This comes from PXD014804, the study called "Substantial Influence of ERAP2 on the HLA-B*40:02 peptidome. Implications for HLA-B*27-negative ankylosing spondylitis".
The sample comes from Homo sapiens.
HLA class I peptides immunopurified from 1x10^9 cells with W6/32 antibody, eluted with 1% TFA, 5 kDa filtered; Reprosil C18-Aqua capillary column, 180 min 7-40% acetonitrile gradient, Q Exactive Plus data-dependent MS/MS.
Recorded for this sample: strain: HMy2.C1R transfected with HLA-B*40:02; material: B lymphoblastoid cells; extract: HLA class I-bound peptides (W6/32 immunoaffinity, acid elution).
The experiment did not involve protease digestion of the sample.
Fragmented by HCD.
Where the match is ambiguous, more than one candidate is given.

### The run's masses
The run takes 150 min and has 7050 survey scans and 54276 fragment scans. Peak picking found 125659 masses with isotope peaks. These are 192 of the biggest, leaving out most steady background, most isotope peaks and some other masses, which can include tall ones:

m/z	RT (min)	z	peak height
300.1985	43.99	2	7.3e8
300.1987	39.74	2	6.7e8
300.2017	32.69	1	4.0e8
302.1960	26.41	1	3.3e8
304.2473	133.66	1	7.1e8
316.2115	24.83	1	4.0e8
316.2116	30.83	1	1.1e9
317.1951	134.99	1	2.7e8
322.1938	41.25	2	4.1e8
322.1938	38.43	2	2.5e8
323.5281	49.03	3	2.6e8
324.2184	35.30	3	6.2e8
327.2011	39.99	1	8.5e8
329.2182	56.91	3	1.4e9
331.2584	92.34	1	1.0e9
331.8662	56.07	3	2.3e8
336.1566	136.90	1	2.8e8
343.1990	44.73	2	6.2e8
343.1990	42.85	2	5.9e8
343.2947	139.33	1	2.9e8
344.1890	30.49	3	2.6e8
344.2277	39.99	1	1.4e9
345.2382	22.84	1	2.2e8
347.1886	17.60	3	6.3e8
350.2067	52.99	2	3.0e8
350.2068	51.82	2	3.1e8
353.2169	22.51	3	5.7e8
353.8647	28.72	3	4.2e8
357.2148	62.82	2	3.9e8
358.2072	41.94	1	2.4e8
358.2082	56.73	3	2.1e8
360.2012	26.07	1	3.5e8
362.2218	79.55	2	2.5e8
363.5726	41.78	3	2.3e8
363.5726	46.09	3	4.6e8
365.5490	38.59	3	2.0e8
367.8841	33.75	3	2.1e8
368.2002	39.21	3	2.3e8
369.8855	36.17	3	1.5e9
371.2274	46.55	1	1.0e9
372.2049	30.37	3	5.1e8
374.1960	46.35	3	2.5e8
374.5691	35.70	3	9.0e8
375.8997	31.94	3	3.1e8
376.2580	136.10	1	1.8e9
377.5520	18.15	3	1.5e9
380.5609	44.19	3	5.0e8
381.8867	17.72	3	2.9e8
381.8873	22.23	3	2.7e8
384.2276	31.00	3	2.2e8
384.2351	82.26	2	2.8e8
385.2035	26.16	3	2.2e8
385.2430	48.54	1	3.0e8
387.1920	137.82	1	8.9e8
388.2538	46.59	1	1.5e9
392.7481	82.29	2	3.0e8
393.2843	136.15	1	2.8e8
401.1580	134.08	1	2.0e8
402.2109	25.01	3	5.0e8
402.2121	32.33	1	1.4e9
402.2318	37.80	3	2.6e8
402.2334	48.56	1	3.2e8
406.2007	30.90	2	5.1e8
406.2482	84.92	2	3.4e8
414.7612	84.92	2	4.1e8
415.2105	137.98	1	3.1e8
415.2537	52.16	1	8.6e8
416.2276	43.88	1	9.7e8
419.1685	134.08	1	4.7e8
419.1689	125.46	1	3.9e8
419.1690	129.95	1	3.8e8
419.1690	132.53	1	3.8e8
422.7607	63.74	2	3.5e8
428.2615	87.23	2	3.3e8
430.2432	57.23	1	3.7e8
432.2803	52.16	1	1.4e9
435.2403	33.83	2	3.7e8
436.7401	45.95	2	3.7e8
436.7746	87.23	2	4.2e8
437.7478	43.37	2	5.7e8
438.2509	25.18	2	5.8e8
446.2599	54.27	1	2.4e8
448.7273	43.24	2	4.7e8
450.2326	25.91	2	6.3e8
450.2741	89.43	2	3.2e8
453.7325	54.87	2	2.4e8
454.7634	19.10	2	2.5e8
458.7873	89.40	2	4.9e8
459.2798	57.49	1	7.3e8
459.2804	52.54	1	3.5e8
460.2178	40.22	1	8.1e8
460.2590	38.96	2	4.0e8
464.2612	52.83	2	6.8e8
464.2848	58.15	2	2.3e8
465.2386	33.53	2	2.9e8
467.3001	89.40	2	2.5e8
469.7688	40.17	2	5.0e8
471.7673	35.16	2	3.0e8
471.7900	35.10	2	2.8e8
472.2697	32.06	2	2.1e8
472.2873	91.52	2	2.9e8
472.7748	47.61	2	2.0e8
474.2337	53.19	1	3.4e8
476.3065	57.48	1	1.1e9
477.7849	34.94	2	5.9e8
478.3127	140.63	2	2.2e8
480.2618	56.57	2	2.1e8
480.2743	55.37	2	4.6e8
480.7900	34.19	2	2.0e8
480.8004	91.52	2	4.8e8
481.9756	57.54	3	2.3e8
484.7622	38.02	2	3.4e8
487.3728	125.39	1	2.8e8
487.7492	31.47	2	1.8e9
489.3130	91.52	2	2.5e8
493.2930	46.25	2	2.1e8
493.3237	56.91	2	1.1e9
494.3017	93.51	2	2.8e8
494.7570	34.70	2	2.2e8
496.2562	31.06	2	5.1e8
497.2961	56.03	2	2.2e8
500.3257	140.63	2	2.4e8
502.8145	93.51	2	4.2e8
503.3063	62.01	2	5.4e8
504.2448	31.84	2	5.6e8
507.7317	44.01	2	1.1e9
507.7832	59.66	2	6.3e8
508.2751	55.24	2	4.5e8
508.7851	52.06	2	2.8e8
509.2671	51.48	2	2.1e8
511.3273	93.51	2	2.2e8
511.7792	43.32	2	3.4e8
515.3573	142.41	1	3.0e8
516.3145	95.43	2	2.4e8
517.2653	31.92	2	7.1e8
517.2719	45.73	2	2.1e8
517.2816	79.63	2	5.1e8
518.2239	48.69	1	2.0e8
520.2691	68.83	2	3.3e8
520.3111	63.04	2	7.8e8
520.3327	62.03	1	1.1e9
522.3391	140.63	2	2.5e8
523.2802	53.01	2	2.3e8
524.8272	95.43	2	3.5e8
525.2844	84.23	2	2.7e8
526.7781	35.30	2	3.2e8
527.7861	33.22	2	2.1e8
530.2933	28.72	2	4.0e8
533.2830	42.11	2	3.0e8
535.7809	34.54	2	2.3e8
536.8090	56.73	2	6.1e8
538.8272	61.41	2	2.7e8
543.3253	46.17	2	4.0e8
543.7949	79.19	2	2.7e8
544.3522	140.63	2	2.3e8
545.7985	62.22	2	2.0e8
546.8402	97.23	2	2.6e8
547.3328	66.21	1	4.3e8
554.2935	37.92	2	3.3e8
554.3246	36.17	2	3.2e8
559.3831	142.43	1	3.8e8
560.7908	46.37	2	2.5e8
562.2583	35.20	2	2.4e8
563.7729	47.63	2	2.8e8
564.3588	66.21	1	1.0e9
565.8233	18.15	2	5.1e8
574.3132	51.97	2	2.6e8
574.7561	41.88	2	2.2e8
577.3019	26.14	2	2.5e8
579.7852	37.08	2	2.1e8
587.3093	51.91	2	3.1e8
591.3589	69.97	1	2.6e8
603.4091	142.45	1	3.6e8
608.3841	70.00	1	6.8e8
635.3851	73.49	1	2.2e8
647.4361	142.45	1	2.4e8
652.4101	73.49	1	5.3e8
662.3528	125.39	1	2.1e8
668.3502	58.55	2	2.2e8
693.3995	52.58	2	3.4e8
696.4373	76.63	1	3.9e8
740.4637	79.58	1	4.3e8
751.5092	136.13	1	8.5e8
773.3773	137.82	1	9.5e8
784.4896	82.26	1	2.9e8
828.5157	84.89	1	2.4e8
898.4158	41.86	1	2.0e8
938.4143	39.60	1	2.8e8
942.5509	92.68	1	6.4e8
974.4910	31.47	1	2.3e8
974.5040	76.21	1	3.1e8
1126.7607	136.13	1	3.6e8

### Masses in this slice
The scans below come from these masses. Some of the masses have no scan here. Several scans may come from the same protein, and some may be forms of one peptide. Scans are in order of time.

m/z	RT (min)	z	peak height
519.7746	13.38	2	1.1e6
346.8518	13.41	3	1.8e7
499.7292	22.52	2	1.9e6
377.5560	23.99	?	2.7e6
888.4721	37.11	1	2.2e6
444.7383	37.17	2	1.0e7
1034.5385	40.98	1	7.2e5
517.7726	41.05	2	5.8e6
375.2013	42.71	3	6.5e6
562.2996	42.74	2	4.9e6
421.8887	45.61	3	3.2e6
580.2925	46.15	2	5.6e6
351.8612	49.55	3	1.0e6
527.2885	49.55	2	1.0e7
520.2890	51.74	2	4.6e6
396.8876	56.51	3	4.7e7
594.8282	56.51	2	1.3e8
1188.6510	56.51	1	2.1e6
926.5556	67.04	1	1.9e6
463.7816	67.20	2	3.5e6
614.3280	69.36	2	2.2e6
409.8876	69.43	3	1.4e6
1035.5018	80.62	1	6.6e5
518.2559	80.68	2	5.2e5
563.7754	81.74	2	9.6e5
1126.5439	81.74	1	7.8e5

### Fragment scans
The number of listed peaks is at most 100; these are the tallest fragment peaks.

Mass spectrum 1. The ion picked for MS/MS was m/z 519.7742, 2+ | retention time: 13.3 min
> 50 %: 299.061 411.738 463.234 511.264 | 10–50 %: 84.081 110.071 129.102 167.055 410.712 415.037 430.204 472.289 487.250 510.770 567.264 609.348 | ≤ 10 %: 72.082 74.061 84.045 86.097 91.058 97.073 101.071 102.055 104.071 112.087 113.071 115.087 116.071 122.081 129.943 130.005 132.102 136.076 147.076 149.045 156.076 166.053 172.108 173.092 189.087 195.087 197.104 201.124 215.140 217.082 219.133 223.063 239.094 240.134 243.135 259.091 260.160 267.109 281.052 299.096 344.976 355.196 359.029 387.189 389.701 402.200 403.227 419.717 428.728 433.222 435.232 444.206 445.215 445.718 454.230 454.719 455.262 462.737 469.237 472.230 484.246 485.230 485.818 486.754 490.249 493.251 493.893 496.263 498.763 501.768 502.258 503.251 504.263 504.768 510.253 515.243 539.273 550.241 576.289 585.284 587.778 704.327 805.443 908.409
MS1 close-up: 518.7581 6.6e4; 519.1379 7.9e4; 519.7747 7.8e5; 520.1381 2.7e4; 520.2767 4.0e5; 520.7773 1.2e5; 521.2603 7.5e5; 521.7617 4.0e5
Explained peaks:
132.102 y1+ +L
219.133 y2+ +S
472.289 y4+ +PR
609.348 y5+ +H
411.738 y7++ +GR
217.082 b2+ +SE
430.204 b4+ +GR
567.264 b5+ +H
410.712 b7++ +PR
454.230 b8++ +S
201.124 y2-H2O+
455.262 y4-NH3+
805.443 y7-NH3+
403.227 y7-NH3++
550.241 b5-NH3+
402.200 b7-NH3++
445.718 b8-NH3++
189.087 a2+
539.273 a5+
510.770 precursor-H2O++
511.264 precursor-NH3++
84.045 imm E-H2O
86.097 imm L/I
102.055 imm E
110.071 imm H
112.087 imm R-NH3
Hits: {"SEGRHPRSL": "very likely, 95%"}
Protein: Protein C1orf43 (C1orf43, Q9BWL3)

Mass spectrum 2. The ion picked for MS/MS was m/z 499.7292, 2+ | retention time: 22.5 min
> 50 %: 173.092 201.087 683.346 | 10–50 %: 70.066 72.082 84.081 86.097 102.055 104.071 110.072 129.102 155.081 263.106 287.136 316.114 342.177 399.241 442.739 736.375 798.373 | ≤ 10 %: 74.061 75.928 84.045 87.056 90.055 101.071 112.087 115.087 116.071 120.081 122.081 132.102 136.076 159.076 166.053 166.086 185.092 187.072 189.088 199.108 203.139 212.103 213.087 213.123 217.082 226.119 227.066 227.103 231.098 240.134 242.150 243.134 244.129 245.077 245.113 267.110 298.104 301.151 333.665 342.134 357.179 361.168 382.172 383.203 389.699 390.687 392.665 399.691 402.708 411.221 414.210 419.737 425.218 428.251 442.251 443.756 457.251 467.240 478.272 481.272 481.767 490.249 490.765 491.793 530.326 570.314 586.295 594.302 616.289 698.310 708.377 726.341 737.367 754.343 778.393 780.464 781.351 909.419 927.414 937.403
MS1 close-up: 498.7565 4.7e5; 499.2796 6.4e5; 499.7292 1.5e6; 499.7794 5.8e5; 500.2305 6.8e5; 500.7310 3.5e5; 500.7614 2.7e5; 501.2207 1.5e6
Explained peaks:
90.055 y1+ +A
301.151 y3+ +PN
457.251 y4+ +R
586.295 y5+ +E
683.346 y6+ +P
342.177 y6++
798.373 y7+ +D
399.691 y7++
927.414 y8+ +E
201.087 b2+ +AE
316.114 b3+ +D
698.310 b6+ +PER
187.072 y2-NH3+
333.665 y6-NH3++
781.351 y7-NH3+
390.687 y7-H2O++
298.104 b3-H2O+
173.092 a2+
185.092 int. DP-CO
199.108 int. PE-CO
212.103 int. PN
213.087 int. DP
217.082 int. ED-CO
227.066 int. ED-H2O
227.103 int. PE
245.077 int. ED
383.203 int. PER
594.302 int. PERPN
70.066 imm P
84.045 imm E-H2O
87.056 imm N
102.055 imm E
112.087 imm R-NH3
Hits: {"AEDPERPNA": "near certain, 99%"}
Protein: MPN domain-containing protein (MPND, Q8N594)

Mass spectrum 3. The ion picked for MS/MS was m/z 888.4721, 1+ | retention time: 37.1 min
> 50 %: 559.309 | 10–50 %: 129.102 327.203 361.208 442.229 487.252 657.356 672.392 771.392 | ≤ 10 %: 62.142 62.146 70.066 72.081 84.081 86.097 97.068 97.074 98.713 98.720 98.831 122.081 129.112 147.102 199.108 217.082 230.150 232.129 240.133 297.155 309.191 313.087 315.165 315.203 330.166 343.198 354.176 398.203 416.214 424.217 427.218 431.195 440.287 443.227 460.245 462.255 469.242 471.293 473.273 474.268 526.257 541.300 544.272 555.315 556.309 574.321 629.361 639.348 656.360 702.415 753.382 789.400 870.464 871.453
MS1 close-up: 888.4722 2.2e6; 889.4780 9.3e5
Explained peaks:
361.208 y3+ +KDV
462.255 y4+ +T
559.309 y5+ +P
672.392 y6+ +I
217.082 b2+ +SE
330.166 b3+ +I
427.218 b4+ +P
656.360 b6+ +TK
771.392 b7+ +D
343.198 y3-H2O+
541.300 y5-H2O+
753.382 b7-H2O+
870.464 precursor-H2O+
199.108 int. PT
230.150 int. TK
309.191 int. PTK-H2O
327.203 int. PTK
440.287 int. IPTK
442.229 int. PTKD
70.066 imm P
72.081 imm V
84.081 imm K-NH3
86.097 imm L/I
Hits: {"SEIPTKDV": "near certain, 98%"}
Protein: Protein 4.1 (EPB41, P11171)
Likely interfering peptide: GEKTAGINV [z=1] - y2+ 232.129, b3+ 315.165, b4+ 416.214, y5+ 473.273, b5+ 487.252, b6+ 544.272, y6+ 574.321, b7+ 657.356, y7+ 702.415

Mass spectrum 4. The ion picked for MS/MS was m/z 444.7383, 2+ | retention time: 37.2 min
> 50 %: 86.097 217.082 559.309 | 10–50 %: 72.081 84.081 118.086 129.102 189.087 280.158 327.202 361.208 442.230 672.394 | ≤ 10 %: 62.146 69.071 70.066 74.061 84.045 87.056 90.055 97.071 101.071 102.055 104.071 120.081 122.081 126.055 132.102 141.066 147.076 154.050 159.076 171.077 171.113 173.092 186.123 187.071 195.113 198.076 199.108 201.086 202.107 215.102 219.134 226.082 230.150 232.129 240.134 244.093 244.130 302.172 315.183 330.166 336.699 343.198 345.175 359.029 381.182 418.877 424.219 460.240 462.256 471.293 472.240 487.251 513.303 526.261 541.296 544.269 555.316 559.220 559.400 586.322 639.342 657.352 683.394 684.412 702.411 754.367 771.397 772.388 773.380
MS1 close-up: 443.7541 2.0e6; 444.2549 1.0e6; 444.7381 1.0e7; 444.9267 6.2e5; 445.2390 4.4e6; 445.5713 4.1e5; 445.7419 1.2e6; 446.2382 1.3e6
Same neutral mass as scan 3, at another charge and at about the same time. Shared peaks include scan 3's b2+, b3+, y3+, y4+, y5+ and y6+.
Explained peaks:
118.086 y1+ +V
361.208 y3+ +KD
462.256 y4+ +T
559.309 y5+ +P
280.158 y5++
672.394 y6+ +I
336.699 y6++
217.082 b2+ +SE
330.166 b3+ +I
215.102 y2-H2O+
343.198 y3-H2O+
541.296 y5-H2O+
754.367 b7-NH3+
189.087 a2+
302.172 a3+
171.113 int. PT-CO
199.108 int. PT
230.150 int. TK
244.130 int. KD
327.202 int. PTK
345.175 int. TKD
442.230 int. PTKD
70.066 imm P
72.081 imm V
74.061 imm T
84.045 imm E-H2O
84.081 imm K-NH3
86.097 imm L/I
102.055 imm E
Hits: {"SEIPTKDV": "near certain, 99%"}
Protein: Protein 4.1 (EPB41, P11171)

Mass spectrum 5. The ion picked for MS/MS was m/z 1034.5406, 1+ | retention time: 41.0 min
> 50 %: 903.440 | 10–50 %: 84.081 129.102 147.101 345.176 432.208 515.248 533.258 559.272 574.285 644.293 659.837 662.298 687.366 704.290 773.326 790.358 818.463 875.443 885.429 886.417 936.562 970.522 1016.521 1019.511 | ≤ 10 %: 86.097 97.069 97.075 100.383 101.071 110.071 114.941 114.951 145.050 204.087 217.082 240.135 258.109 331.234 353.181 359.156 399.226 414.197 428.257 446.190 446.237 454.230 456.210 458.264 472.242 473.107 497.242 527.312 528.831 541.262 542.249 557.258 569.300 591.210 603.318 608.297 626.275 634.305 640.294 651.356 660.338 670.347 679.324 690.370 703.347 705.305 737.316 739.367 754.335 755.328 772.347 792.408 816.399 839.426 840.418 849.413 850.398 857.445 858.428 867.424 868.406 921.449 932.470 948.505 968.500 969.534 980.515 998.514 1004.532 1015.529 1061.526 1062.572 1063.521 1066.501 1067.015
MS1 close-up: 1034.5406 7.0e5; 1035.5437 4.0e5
Explained peaks:
690.370 y6+
818.463 y7+ +K
217.082 b2+ +SE
345.176 b3+ +K
432.208 b4+ +S
533.258 b5+ +T
662.298 b6+ +E
790.358 b7+ +Q
903.440 b8+ +I
414.197 b4-H2O+
515.248 b5-H2O+
644.293 b6-H2O+
772.347 b7-H2O+
773.326 b7-NH3+
885.429 b8-H2O+
886.417 b8-NH3+
634.305 a6+
875.443 a8+
1016.521 precursor-H2O+
258.109 int. EQ
359.156 int. TEQ
446.190 int. STEQ
472.242 int. TEQI
84.081 imm K-NH3
86.097 imm L/I
101.071 imm Q
Hits: {"SEKSTEQIL": "near certain, 99%"}
Protein: Zinc finger and BTB domain-containing protein 24 (ZBTB24, O43167)

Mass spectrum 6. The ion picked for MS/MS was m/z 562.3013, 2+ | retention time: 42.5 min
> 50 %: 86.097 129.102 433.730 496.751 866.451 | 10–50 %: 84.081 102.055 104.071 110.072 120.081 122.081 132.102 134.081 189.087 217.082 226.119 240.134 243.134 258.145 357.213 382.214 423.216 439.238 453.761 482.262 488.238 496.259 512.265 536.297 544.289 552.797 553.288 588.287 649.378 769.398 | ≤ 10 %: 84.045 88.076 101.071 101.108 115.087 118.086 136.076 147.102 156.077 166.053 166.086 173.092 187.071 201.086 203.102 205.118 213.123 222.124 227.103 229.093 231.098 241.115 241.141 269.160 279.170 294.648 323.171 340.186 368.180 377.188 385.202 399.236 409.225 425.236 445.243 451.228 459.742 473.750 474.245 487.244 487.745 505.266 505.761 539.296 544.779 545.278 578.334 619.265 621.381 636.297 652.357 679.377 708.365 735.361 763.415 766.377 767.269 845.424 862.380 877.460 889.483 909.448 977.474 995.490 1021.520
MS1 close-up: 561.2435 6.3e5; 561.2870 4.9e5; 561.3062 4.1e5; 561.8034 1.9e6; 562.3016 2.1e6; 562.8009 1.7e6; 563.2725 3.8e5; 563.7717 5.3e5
Explained peaks:
132.102 y1+ +L
279.170 y2+ +F
544.289 y5+ +GAH
769.398 y7+ +PQ
385.202 y7++
866.451 y8+ +P
433.730 y8++
995.490 y9+ +E
258.145 b2+ +KE
708.365 b7+
845.424 b8+ +H
423.216 b8++
496.751 b9++ +F
977.474 y9-H2O+
240.134 b2-H2O+
241.115 b2-NH3+
487.745 b9-H2O++
488.238 b9-NH3++
101.108 a1+
553.288 precursor-H2O++
226.119 int. PQ
227.103 int. EP
323.171 int. PPQ
451.228 int. PPQGA
588.287 int. PPQGAH
84.045 imm E-H2O
84.081 imm K-NH3
86.097 imm L/I
101.071 imm Q
102.055 imm E
110.072 imm H
120.081 imm F
Hits: {"KEPPQGAHFL": "near certain, 99%"}
Protein: Dihydrofolate reductase (DHFR, P00374) (or a close relative)

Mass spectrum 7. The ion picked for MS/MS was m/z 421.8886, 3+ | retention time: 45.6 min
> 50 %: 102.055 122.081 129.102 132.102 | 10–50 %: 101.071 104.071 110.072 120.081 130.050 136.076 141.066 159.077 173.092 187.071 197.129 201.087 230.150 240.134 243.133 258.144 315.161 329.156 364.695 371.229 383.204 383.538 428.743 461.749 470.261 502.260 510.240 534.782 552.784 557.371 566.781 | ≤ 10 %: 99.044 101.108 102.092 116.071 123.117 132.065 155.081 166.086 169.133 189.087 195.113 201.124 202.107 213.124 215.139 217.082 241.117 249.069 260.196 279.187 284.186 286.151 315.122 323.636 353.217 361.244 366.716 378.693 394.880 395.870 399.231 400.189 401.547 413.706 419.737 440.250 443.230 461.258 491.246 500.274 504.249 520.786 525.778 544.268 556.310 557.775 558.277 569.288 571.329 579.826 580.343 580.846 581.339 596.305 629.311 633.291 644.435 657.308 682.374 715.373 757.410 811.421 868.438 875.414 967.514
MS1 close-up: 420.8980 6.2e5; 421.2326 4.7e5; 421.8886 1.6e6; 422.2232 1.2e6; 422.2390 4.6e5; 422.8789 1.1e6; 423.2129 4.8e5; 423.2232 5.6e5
Explained peaks:
132.102 y1+ +L
258.144 b2+ +KE
371.229 b3+ +L
500.274 b4+ +E
629.311 b5+ +E
315.161 b5++
757.410 b6+ +K
428.743 b7++ +V
502.260 b8++ +M(ox)
566.781 b9++ +E
243.133 y2-H2O+
875.414 y7-H2O+
240.134 b2-H2O+
241.117 b2-NH3+
353.217 b3-H2O+
419.737 b7-H2O++
557.775 b9-H2O++
101.108 a1+
230.150 a2+
504.249 int. EKVM(ox)
102.055 imm E
558.277 b9-H2O++ 13C
Hits: {"KELEEKVM(ox)EL": "near certain, 99%"}
Protein: Protein 4.1 (EPB41, P11171)

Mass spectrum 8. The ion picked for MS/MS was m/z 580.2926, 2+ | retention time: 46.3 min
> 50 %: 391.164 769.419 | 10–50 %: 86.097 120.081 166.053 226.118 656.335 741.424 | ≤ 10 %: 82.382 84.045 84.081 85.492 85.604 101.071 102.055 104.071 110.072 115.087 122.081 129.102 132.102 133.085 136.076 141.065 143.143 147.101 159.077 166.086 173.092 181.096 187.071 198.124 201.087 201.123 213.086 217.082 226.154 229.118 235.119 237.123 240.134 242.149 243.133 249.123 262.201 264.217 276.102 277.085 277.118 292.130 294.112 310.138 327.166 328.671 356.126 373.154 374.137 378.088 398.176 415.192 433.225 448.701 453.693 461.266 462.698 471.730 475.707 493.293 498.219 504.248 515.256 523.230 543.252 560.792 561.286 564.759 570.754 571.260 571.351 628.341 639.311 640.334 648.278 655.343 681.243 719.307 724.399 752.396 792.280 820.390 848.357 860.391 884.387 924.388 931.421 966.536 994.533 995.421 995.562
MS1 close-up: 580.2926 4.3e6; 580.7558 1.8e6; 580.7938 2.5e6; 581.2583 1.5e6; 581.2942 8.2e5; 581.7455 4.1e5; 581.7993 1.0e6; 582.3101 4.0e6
Explained peaks:
166.053 y1+ +M(ox)
294.112 y2+ +Q
391.164 y3+ +P
504.248 y4+ +I
415.192 b3+ +REE
543.252 b4+ +Q
656.335 b5+ +L
328.671 b5++
769.419 b6+ +I
994.533 b8+ +PQ
276.102 y2-H2O+
277.085 y2-NH3+
327.166 y3-CH4SO+
373.154 y3-H2O+
374.137 y3-NH3+
639.311 b5-NH3+
752.396 b6-NH3+
515.256 a4+
628.341 a5+
741.424 a6+
966.536 a8+
198.124 int. PQ-CO
226.118 int. PQ
242.149 int. QL
84.045 imm E-H2O
86.097 imm L/I
101.071 imm Q
102.055 imm E
Hits: {"REEQLIPQM(ox)": "near certain, 99%"}
Protein: PH-interacting protein (PHIP, Q8WWQ0)

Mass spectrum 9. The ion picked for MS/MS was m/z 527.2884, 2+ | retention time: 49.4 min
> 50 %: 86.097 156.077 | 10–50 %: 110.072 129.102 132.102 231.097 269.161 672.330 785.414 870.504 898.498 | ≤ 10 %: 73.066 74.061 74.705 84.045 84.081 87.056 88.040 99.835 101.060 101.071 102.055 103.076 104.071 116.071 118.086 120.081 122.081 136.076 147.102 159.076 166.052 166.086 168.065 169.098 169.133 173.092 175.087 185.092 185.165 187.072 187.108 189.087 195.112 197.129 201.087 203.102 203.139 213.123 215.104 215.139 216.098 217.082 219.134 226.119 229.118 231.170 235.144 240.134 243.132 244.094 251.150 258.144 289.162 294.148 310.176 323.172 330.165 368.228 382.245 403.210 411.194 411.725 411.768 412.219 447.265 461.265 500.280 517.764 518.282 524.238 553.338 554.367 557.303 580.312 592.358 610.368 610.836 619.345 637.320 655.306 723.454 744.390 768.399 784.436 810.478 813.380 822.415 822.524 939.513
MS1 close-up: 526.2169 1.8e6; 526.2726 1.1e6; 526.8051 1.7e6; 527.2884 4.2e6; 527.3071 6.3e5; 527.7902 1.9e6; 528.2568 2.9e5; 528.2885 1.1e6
Explained peaks:
156.077 y1+ +H
269.161 y2+ +L
382.245 y3+ +I
557.303 b5+
672.330 b6+ +D
785.414 b7+ +I
898.498 b8+ +L
251.150 y2-H2O+
240.134 y4-H2O++
655.306 b6-NH3+
870.504 a8+
518.282 precursor-H2O++
159.076 int. AS
173.092 int. EA-CO
201.087 int. EA
229.118 int. ID
84.045 imm E-H2O
86.097 imm L/I
88.040 imm D
102.055 imm E
110.072 imm H
Hits: {"REASIDILH": "near certain, 98%"}
Protein: 26S proteasome non-ATPase regulatory subunit 11 (PSMD11, O00231)

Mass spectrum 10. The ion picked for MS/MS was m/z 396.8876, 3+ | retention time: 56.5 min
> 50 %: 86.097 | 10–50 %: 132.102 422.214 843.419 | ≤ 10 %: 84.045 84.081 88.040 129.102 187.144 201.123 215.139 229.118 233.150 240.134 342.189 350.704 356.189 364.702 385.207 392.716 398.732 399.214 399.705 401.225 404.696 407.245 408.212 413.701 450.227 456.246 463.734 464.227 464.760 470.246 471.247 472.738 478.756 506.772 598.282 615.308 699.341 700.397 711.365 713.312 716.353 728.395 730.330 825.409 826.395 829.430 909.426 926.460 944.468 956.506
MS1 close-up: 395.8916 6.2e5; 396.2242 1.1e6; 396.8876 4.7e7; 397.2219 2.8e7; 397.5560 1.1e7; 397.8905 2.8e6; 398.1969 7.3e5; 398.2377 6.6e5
Explained peaks:
132.102 y1+ +L
233.150 y2+ +T
615.308 b5+
728.395 b6+ +I
364.702 b6++
843.419 b7+ +D
422.214 b7++
956.506 b8+ +I
478.756 b8++
215.139 y2-H2O+
240.134 b2-H2O+
598.282 b5-NH3+
711.365 b6-NH3+
356.189 b6-NH3++
825.409 b7-H2O+
826.395 b7-NH3+
413.701 b7-NH3++
470.246 b8-NH3++
700.397 a6+
201.123 int. ID-CO
229.118 int. ID
456.246 int. NIDI
84.045 imm E-H2O
84.081 imm K-NH3
86.097 imm L/I
88.040 imm D
Hits: {"KEKDNIDITL": "near certain, 99%"}
Protein: ADP-ribosylation factor-like protein 8B (ARL8B, Q9NVJ2) (or a close relative)

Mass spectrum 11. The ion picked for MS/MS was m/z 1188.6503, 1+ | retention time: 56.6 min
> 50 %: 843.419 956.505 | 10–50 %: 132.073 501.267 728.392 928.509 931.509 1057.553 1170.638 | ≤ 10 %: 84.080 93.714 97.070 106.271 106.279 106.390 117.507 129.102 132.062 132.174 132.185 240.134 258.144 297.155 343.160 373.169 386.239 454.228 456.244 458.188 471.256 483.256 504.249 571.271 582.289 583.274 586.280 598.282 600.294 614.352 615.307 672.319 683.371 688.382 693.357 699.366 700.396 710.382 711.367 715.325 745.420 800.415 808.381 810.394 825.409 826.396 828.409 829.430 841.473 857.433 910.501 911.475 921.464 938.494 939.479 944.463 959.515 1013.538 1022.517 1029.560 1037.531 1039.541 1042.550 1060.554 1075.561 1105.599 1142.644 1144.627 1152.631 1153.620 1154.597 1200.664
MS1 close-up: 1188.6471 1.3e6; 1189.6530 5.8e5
Same neutral mass as scan 10, at another charge and at about the same time. Recurring here: that scan's b5+, b6+, b7+ and b8+.
Explained peaks:
688.382 y6+
931.509 y8+ +KD
1060.554 y9+ +E
258.144 b2+ +KE
386.239 b3+ +K
501.267 b4+ +D
615.307 b5+ +N
728.392 b6+ +I
843.419 b7+ +D
956.505 b8+ +I
1057.553 b9+ +T
1042.550 y9-H2O+
598.282 b5-NH3+
710.382 b6-H2O+
711.367 b6-NH3+
825.409 b7-H2O+
826.396 b7-NH3+
938.494 b8-H2O+
939.479 b8-NH3+
1039.541 b9-H2O+
700.396 a6+
928.509 a8+
1029.560 a9+
1170.638 precursor-H2O+
343.160 int. DNI
373.169 int. EKD
456.244 int. NIDI
458.188 int. DNID
471.256 int. KDNI
84.080 imm K-NH3
Hits: {"KEKDNIDITL": "near certain, 99%"}
Protein: ADP-ribosylation factor-like protein 8B (ARL8B, Q9NVJ2) (or a close relative)

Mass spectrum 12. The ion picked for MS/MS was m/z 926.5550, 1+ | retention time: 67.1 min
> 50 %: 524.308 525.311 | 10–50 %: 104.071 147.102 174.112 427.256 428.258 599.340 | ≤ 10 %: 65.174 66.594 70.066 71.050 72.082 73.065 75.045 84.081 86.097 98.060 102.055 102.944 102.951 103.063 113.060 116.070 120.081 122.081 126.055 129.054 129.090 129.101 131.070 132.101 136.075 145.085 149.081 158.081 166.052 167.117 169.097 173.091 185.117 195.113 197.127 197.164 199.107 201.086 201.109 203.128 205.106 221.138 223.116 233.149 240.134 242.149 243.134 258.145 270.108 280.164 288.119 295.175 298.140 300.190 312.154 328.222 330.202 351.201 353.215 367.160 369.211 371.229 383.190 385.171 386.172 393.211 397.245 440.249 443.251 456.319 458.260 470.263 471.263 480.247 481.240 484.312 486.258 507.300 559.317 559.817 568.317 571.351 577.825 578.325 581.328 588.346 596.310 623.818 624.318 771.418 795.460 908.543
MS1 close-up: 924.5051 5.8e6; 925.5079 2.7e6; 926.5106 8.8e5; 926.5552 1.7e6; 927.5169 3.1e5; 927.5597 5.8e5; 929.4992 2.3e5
Explained peaks:
132.101 y1+ +L
328.222 y3+ +PV
443.251 y4+ +D
258.145 b2+ +KE
371.229 b3+ +I
484.312 b4+ +I
599.340 b5+ +D
795.460 b7+ +PV
581.328 b5-H2O+
456.319 a4+
908.543 precursor-H2O+
70.066 imm P
72.082 imm V
84.081 imm K-NH3
86.097 imm L/I
102.055 imm E
Hits: {"KEIIDPVL": "very likely, 90%"}
Protein: Tubulin alpha-4A chain (TUBA4A, P68366)

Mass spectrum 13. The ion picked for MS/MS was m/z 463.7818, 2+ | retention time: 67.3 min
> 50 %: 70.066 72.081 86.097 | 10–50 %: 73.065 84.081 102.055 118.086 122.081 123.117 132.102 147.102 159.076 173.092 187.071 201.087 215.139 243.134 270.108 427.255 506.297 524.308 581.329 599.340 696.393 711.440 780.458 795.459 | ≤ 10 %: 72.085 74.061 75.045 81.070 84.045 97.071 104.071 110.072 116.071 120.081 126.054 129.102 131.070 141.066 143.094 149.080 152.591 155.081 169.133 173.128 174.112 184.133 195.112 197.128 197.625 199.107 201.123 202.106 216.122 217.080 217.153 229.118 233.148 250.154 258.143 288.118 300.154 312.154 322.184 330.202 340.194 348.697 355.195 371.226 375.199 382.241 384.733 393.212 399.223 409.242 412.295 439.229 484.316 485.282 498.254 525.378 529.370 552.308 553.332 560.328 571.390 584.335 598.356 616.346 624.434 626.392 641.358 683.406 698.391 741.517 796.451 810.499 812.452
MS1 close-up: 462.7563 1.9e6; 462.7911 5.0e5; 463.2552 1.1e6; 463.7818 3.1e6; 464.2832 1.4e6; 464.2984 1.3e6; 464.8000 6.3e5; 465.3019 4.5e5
The same neutral mass as scan 12, in a different charge state and at about the same time. The peaks in common include scan 12's b2+, b3+, b4+, b5+, b7+ and y1+.
Explained peaks:
132.102 y1+ +L
258.143 b2+ +KE
371.226 b3+ +I
484.316 b4+ +I
599.340 b5+ +D
696.393 b6+ +P
348.697 b6++
795.459 b7+ +V
780.458 y7-H2O+
581.329 b5-H2O+
169.133 int. PV-CO
197.128 int. PV
201.123 int. ID-CO
215.139 int. EI-CO
229.118 int. ID
243.134 int. EI
312.154 int. DPV
70.066 imm P
72.081 imm V
84.045 imm E-H2O
84.081 imm K-NH3
86.097 imm L/I
102.055 imm E
Hits: {"KEIIDPVL": "very likely, 95%"}
Protein: Tubulin alpha-4A chain (TUBA4A, P68366)
Likely interfering peptide: GELVKAIVV [z=2] - y1+ 118.086, b2+ 187.071, y2+ 217.153, b3+ 300.154, b4+ 399.223, y5+ 529.370, b6+ 598.356, b7+ 711.440

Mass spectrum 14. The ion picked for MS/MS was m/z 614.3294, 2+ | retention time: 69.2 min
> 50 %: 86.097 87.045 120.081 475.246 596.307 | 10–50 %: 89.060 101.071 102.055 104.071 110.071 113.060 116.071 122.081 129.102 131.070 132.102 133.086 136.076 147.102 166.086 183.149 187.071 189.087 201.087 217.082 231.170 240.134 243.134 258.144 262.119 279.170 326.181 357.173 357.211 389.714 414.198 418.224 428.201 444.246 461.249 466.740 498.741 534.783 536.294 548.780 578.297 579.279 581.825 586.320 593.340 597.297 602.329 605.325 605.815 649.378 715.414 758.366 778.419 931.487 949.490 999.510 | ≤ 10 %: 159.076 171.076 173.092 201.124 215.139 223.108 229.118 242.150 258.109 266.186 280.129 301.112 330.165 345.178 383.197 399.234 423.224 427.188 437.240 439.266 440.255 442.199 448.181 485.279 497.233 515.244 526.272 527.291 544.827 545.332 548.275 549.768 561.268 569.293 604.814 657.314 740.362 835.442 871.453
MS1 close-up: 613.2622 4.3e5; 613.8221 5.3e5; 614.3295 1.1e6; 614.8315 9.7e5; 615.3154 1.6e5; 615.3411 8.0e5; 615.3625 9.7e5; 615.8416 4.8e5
Explained peaks:
132.102 y1+ +L
279.170 y2+ +F
579.279 y5+ +EGN
399.234 b3+ +REL
536.294 b4+ +H
649.378 b5+ +L
778.419 b6+ +E
389.714 b6++
835.442 b7+ +G
418.224 b7++
949.490 b8+ +N
475.246 b8++
548.780 b9++ +F
561.268 y5-H2O+
605.325 precursor-H2O++
605.815 precursor-NH3++
301.112 int. EGN
414.198 int. LEGN
448.181 int. EGNF
86.097 imm L/I
102.055 imm E
110.071 imm H
120.081 imm F
Hits: {"RELHLEGNFL": "near certain, 99%"}
Protein: Leucine-rich repeat-containing protein 20 (LRRC20, Q8TCA0)

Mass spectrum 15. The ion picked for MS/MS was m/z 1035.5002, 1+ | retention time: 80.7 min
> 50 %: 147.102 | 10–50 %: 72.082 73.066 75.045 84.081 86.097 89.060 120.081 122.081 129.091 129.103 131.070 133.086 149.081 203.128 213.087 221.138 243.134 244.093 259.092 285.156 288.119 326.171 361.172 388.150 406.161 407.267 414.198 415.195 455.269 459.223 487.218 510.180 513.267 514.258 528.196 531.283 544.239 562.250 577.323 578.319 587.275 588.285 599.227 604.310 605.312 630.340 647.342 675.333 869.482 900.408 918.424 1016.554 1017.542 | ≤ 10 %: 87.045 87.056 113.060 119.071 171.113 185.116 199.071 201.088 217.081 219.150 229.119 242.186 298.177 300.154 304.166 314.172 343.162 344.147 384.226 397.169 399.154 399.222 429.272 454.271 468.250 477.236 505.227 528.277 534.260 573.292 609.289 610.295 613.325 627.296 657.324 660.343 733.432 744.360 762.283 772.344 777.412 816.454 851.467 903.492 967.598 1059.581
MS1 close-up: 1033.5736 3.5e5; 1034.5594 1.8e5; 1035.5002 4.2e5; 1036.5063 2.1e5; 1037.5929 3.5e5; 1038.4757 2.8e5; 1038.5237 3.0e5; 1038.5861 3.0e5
Explained peaks:
361.172 y3+ +NEV
531.283 y5+ +GL
630.340 y6+ +V
777.412 y7+ +F
259.092 b2+ +EE
406.161 b3+ +F
505.227 b4+ +V
562.250 b5+ +G
675.333 b6+ +L
918.424 b8+ +NE
229.119 y2-H2O+
343.162 y3-H2O+
513.267 y5-H2O+
613.325 y6-NH3+
487.218 b4-H2O+
544.239 b5-H2O+
657.324 b6-H2O+
772.344 b7-NH3+
900.408 b8-H2O+
477.236 a4+
647.342 a6+
285.156 int. GLN
304.166 int. FVG
384.226 int. VGLN
414.198 int. GLNE
72.082 imm V
86.097 imm L/I
87.056 imm N
120.081 imm F
Hits: {"EEFVGLNEV": "near certain, 99%"}
Protein: Mitochondrial potassium channel (CCDC51, Q96ER9)

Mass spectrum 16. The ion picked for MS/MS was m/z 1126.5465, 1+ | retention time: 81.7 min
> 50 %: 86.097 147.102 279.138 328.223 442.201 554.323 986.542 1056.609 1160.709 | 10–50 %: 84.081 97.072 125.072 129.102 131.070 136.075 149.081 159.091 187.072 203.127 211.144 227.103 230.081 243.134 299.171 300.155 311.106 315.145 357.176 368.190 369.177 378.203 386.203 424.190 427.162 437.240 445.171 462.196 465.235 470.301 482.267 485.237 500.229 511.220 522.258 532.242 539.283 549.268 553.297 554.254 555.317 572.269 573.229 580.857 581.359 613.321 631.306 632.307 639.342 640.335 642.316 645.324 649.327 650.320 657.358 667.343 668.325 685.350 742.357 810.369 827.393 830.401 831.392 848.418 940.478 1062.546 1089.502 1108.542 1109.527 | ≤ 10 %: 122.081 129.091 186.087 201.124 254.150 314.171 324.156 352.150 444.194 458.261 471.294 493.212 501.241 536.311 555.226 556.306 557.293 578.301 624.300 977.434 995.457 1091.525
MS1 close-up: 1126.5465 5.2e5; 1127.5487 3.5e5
Explained peaks:
279.138 y2+ +M(ox)L
442.201 y3+ +Y
642.316 y5+ +SI
827.393 y7+ +GQ
940.478 y8+ +I
187.072 b2+ +GE
300.155 b3+ +I
357.176 b4+ +G
485.237 b5+ +Q
572.269 b6+ +S
685.350 b7+ +I
848.418 b8+ +Y
995.457 b9+ +M(ox)
378.203 y3-CH4SO+
424.190 y3-H2O+
624.300 y5-H2O+
810.369 y7-NH3+
554.254 b6-H2O+
667.343 b7-H2O+
668.325 b7-NH3+
830.401 b8-H2O+
831.392 b8-NH3+
977.434 b9-H2O+
657.358 a7+
1062.546 precursor-CH4SO+
1108.542 precursor-H2O+
1109.527 precursor-NH3+
299.171 int. IGQ
386.203 int. IGQS
511.220 int. SIYM(ox)
86.097 imm L/I
136.075 imm Y
Hits: {"GEIGQSIYM(ox)L": "near certain, 99%"}
Protein: Zinc finger and BTB domain-containing protein 24 (ZBTB24, O43167)

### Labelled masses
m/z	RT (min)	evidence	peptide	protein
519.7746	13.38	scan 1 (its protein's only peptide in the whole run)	SEGRHPRSL	C1orf43 (rests on one peptide)
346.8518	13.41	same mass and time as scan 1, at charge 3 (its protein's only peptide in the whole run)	SEGRHPRSL	C1orf43 (rests on one peptide)
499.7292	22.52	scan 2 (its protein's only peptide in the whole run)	AEDPERPNA	MPND (rests on one peptide)
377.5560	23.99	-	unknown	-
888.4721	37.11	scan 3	SEIPTKDV	EPB41
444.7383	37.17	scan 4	SEIPTKDV	EPB41
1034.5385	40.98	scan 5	SEKSTEQIL	ZBTB24
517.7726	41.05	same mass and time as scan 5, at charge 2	SEKSTEQIL	ZBTB24
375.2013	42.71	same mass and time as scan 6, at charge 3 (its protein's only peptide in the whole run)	KEPPQGAHFL	DHFR (or a close relative) (rests on one peptide)
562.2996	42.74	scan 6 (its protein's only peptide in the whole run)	KEPPQGAHFL	DHFR (or a close relative) (rests on one peptide)
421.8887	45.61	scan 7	KELEEKVM(ox)EL	EPB41
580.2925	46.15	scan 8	REEQLIPQM(ox)	PHIP
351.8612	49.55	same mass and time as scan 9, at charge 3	REASIDILH	PSMD11
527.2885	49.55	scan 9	REASIDILH	PSMD11
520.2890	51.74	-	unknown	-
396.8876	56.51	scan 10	KEKDNIDITL	ARL8B (or a close relative)
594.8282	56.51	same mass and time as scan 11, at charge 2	KEKDNIDITL	ARL8B (or a close relative)
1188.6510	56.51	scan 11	KEKDNIDITL	ARL8B (or a close relative)
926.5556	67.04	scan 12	KEIIDPVL	TUBA4A
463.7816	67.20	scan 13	KEIIDPVL	TUBA4A
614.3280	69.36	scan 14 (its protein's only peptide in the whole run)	RELHLEGNFL	LRRC20 (rests on one peptide)
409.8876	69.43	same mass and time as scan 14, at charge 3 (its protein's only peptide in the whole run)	RELHLEGNFL	LRRC20 (rests on one peptide)
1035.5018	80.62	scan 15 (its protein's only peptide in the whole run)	EEFVGLNEV	CCDC51 (rests on one peptide)
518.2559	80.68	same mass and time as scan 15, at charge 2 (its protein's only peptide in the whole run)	EEFVGLNEV	CCDC51 (rests on one peptide)
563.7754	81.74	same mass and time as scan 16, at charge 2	GEIGQSIYM(ox)L	ZBTB24
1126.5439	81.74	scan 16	GEIGQSIYM(ox)L	ZBTB24

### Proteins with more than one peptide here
- Scans 3, 4 and 7: 2 peptides of Protein 4.1 (EPB41, P11171). These scans cover residues 361-370 and 748-755 of its 864 residues.
- Scans 5 and 16: 2 peptides of Zinc finger and BTB domain-containing protein 24 (ZBTB24, O43167). These scans cover residues 70-79 and 102-110 of its 697 residues.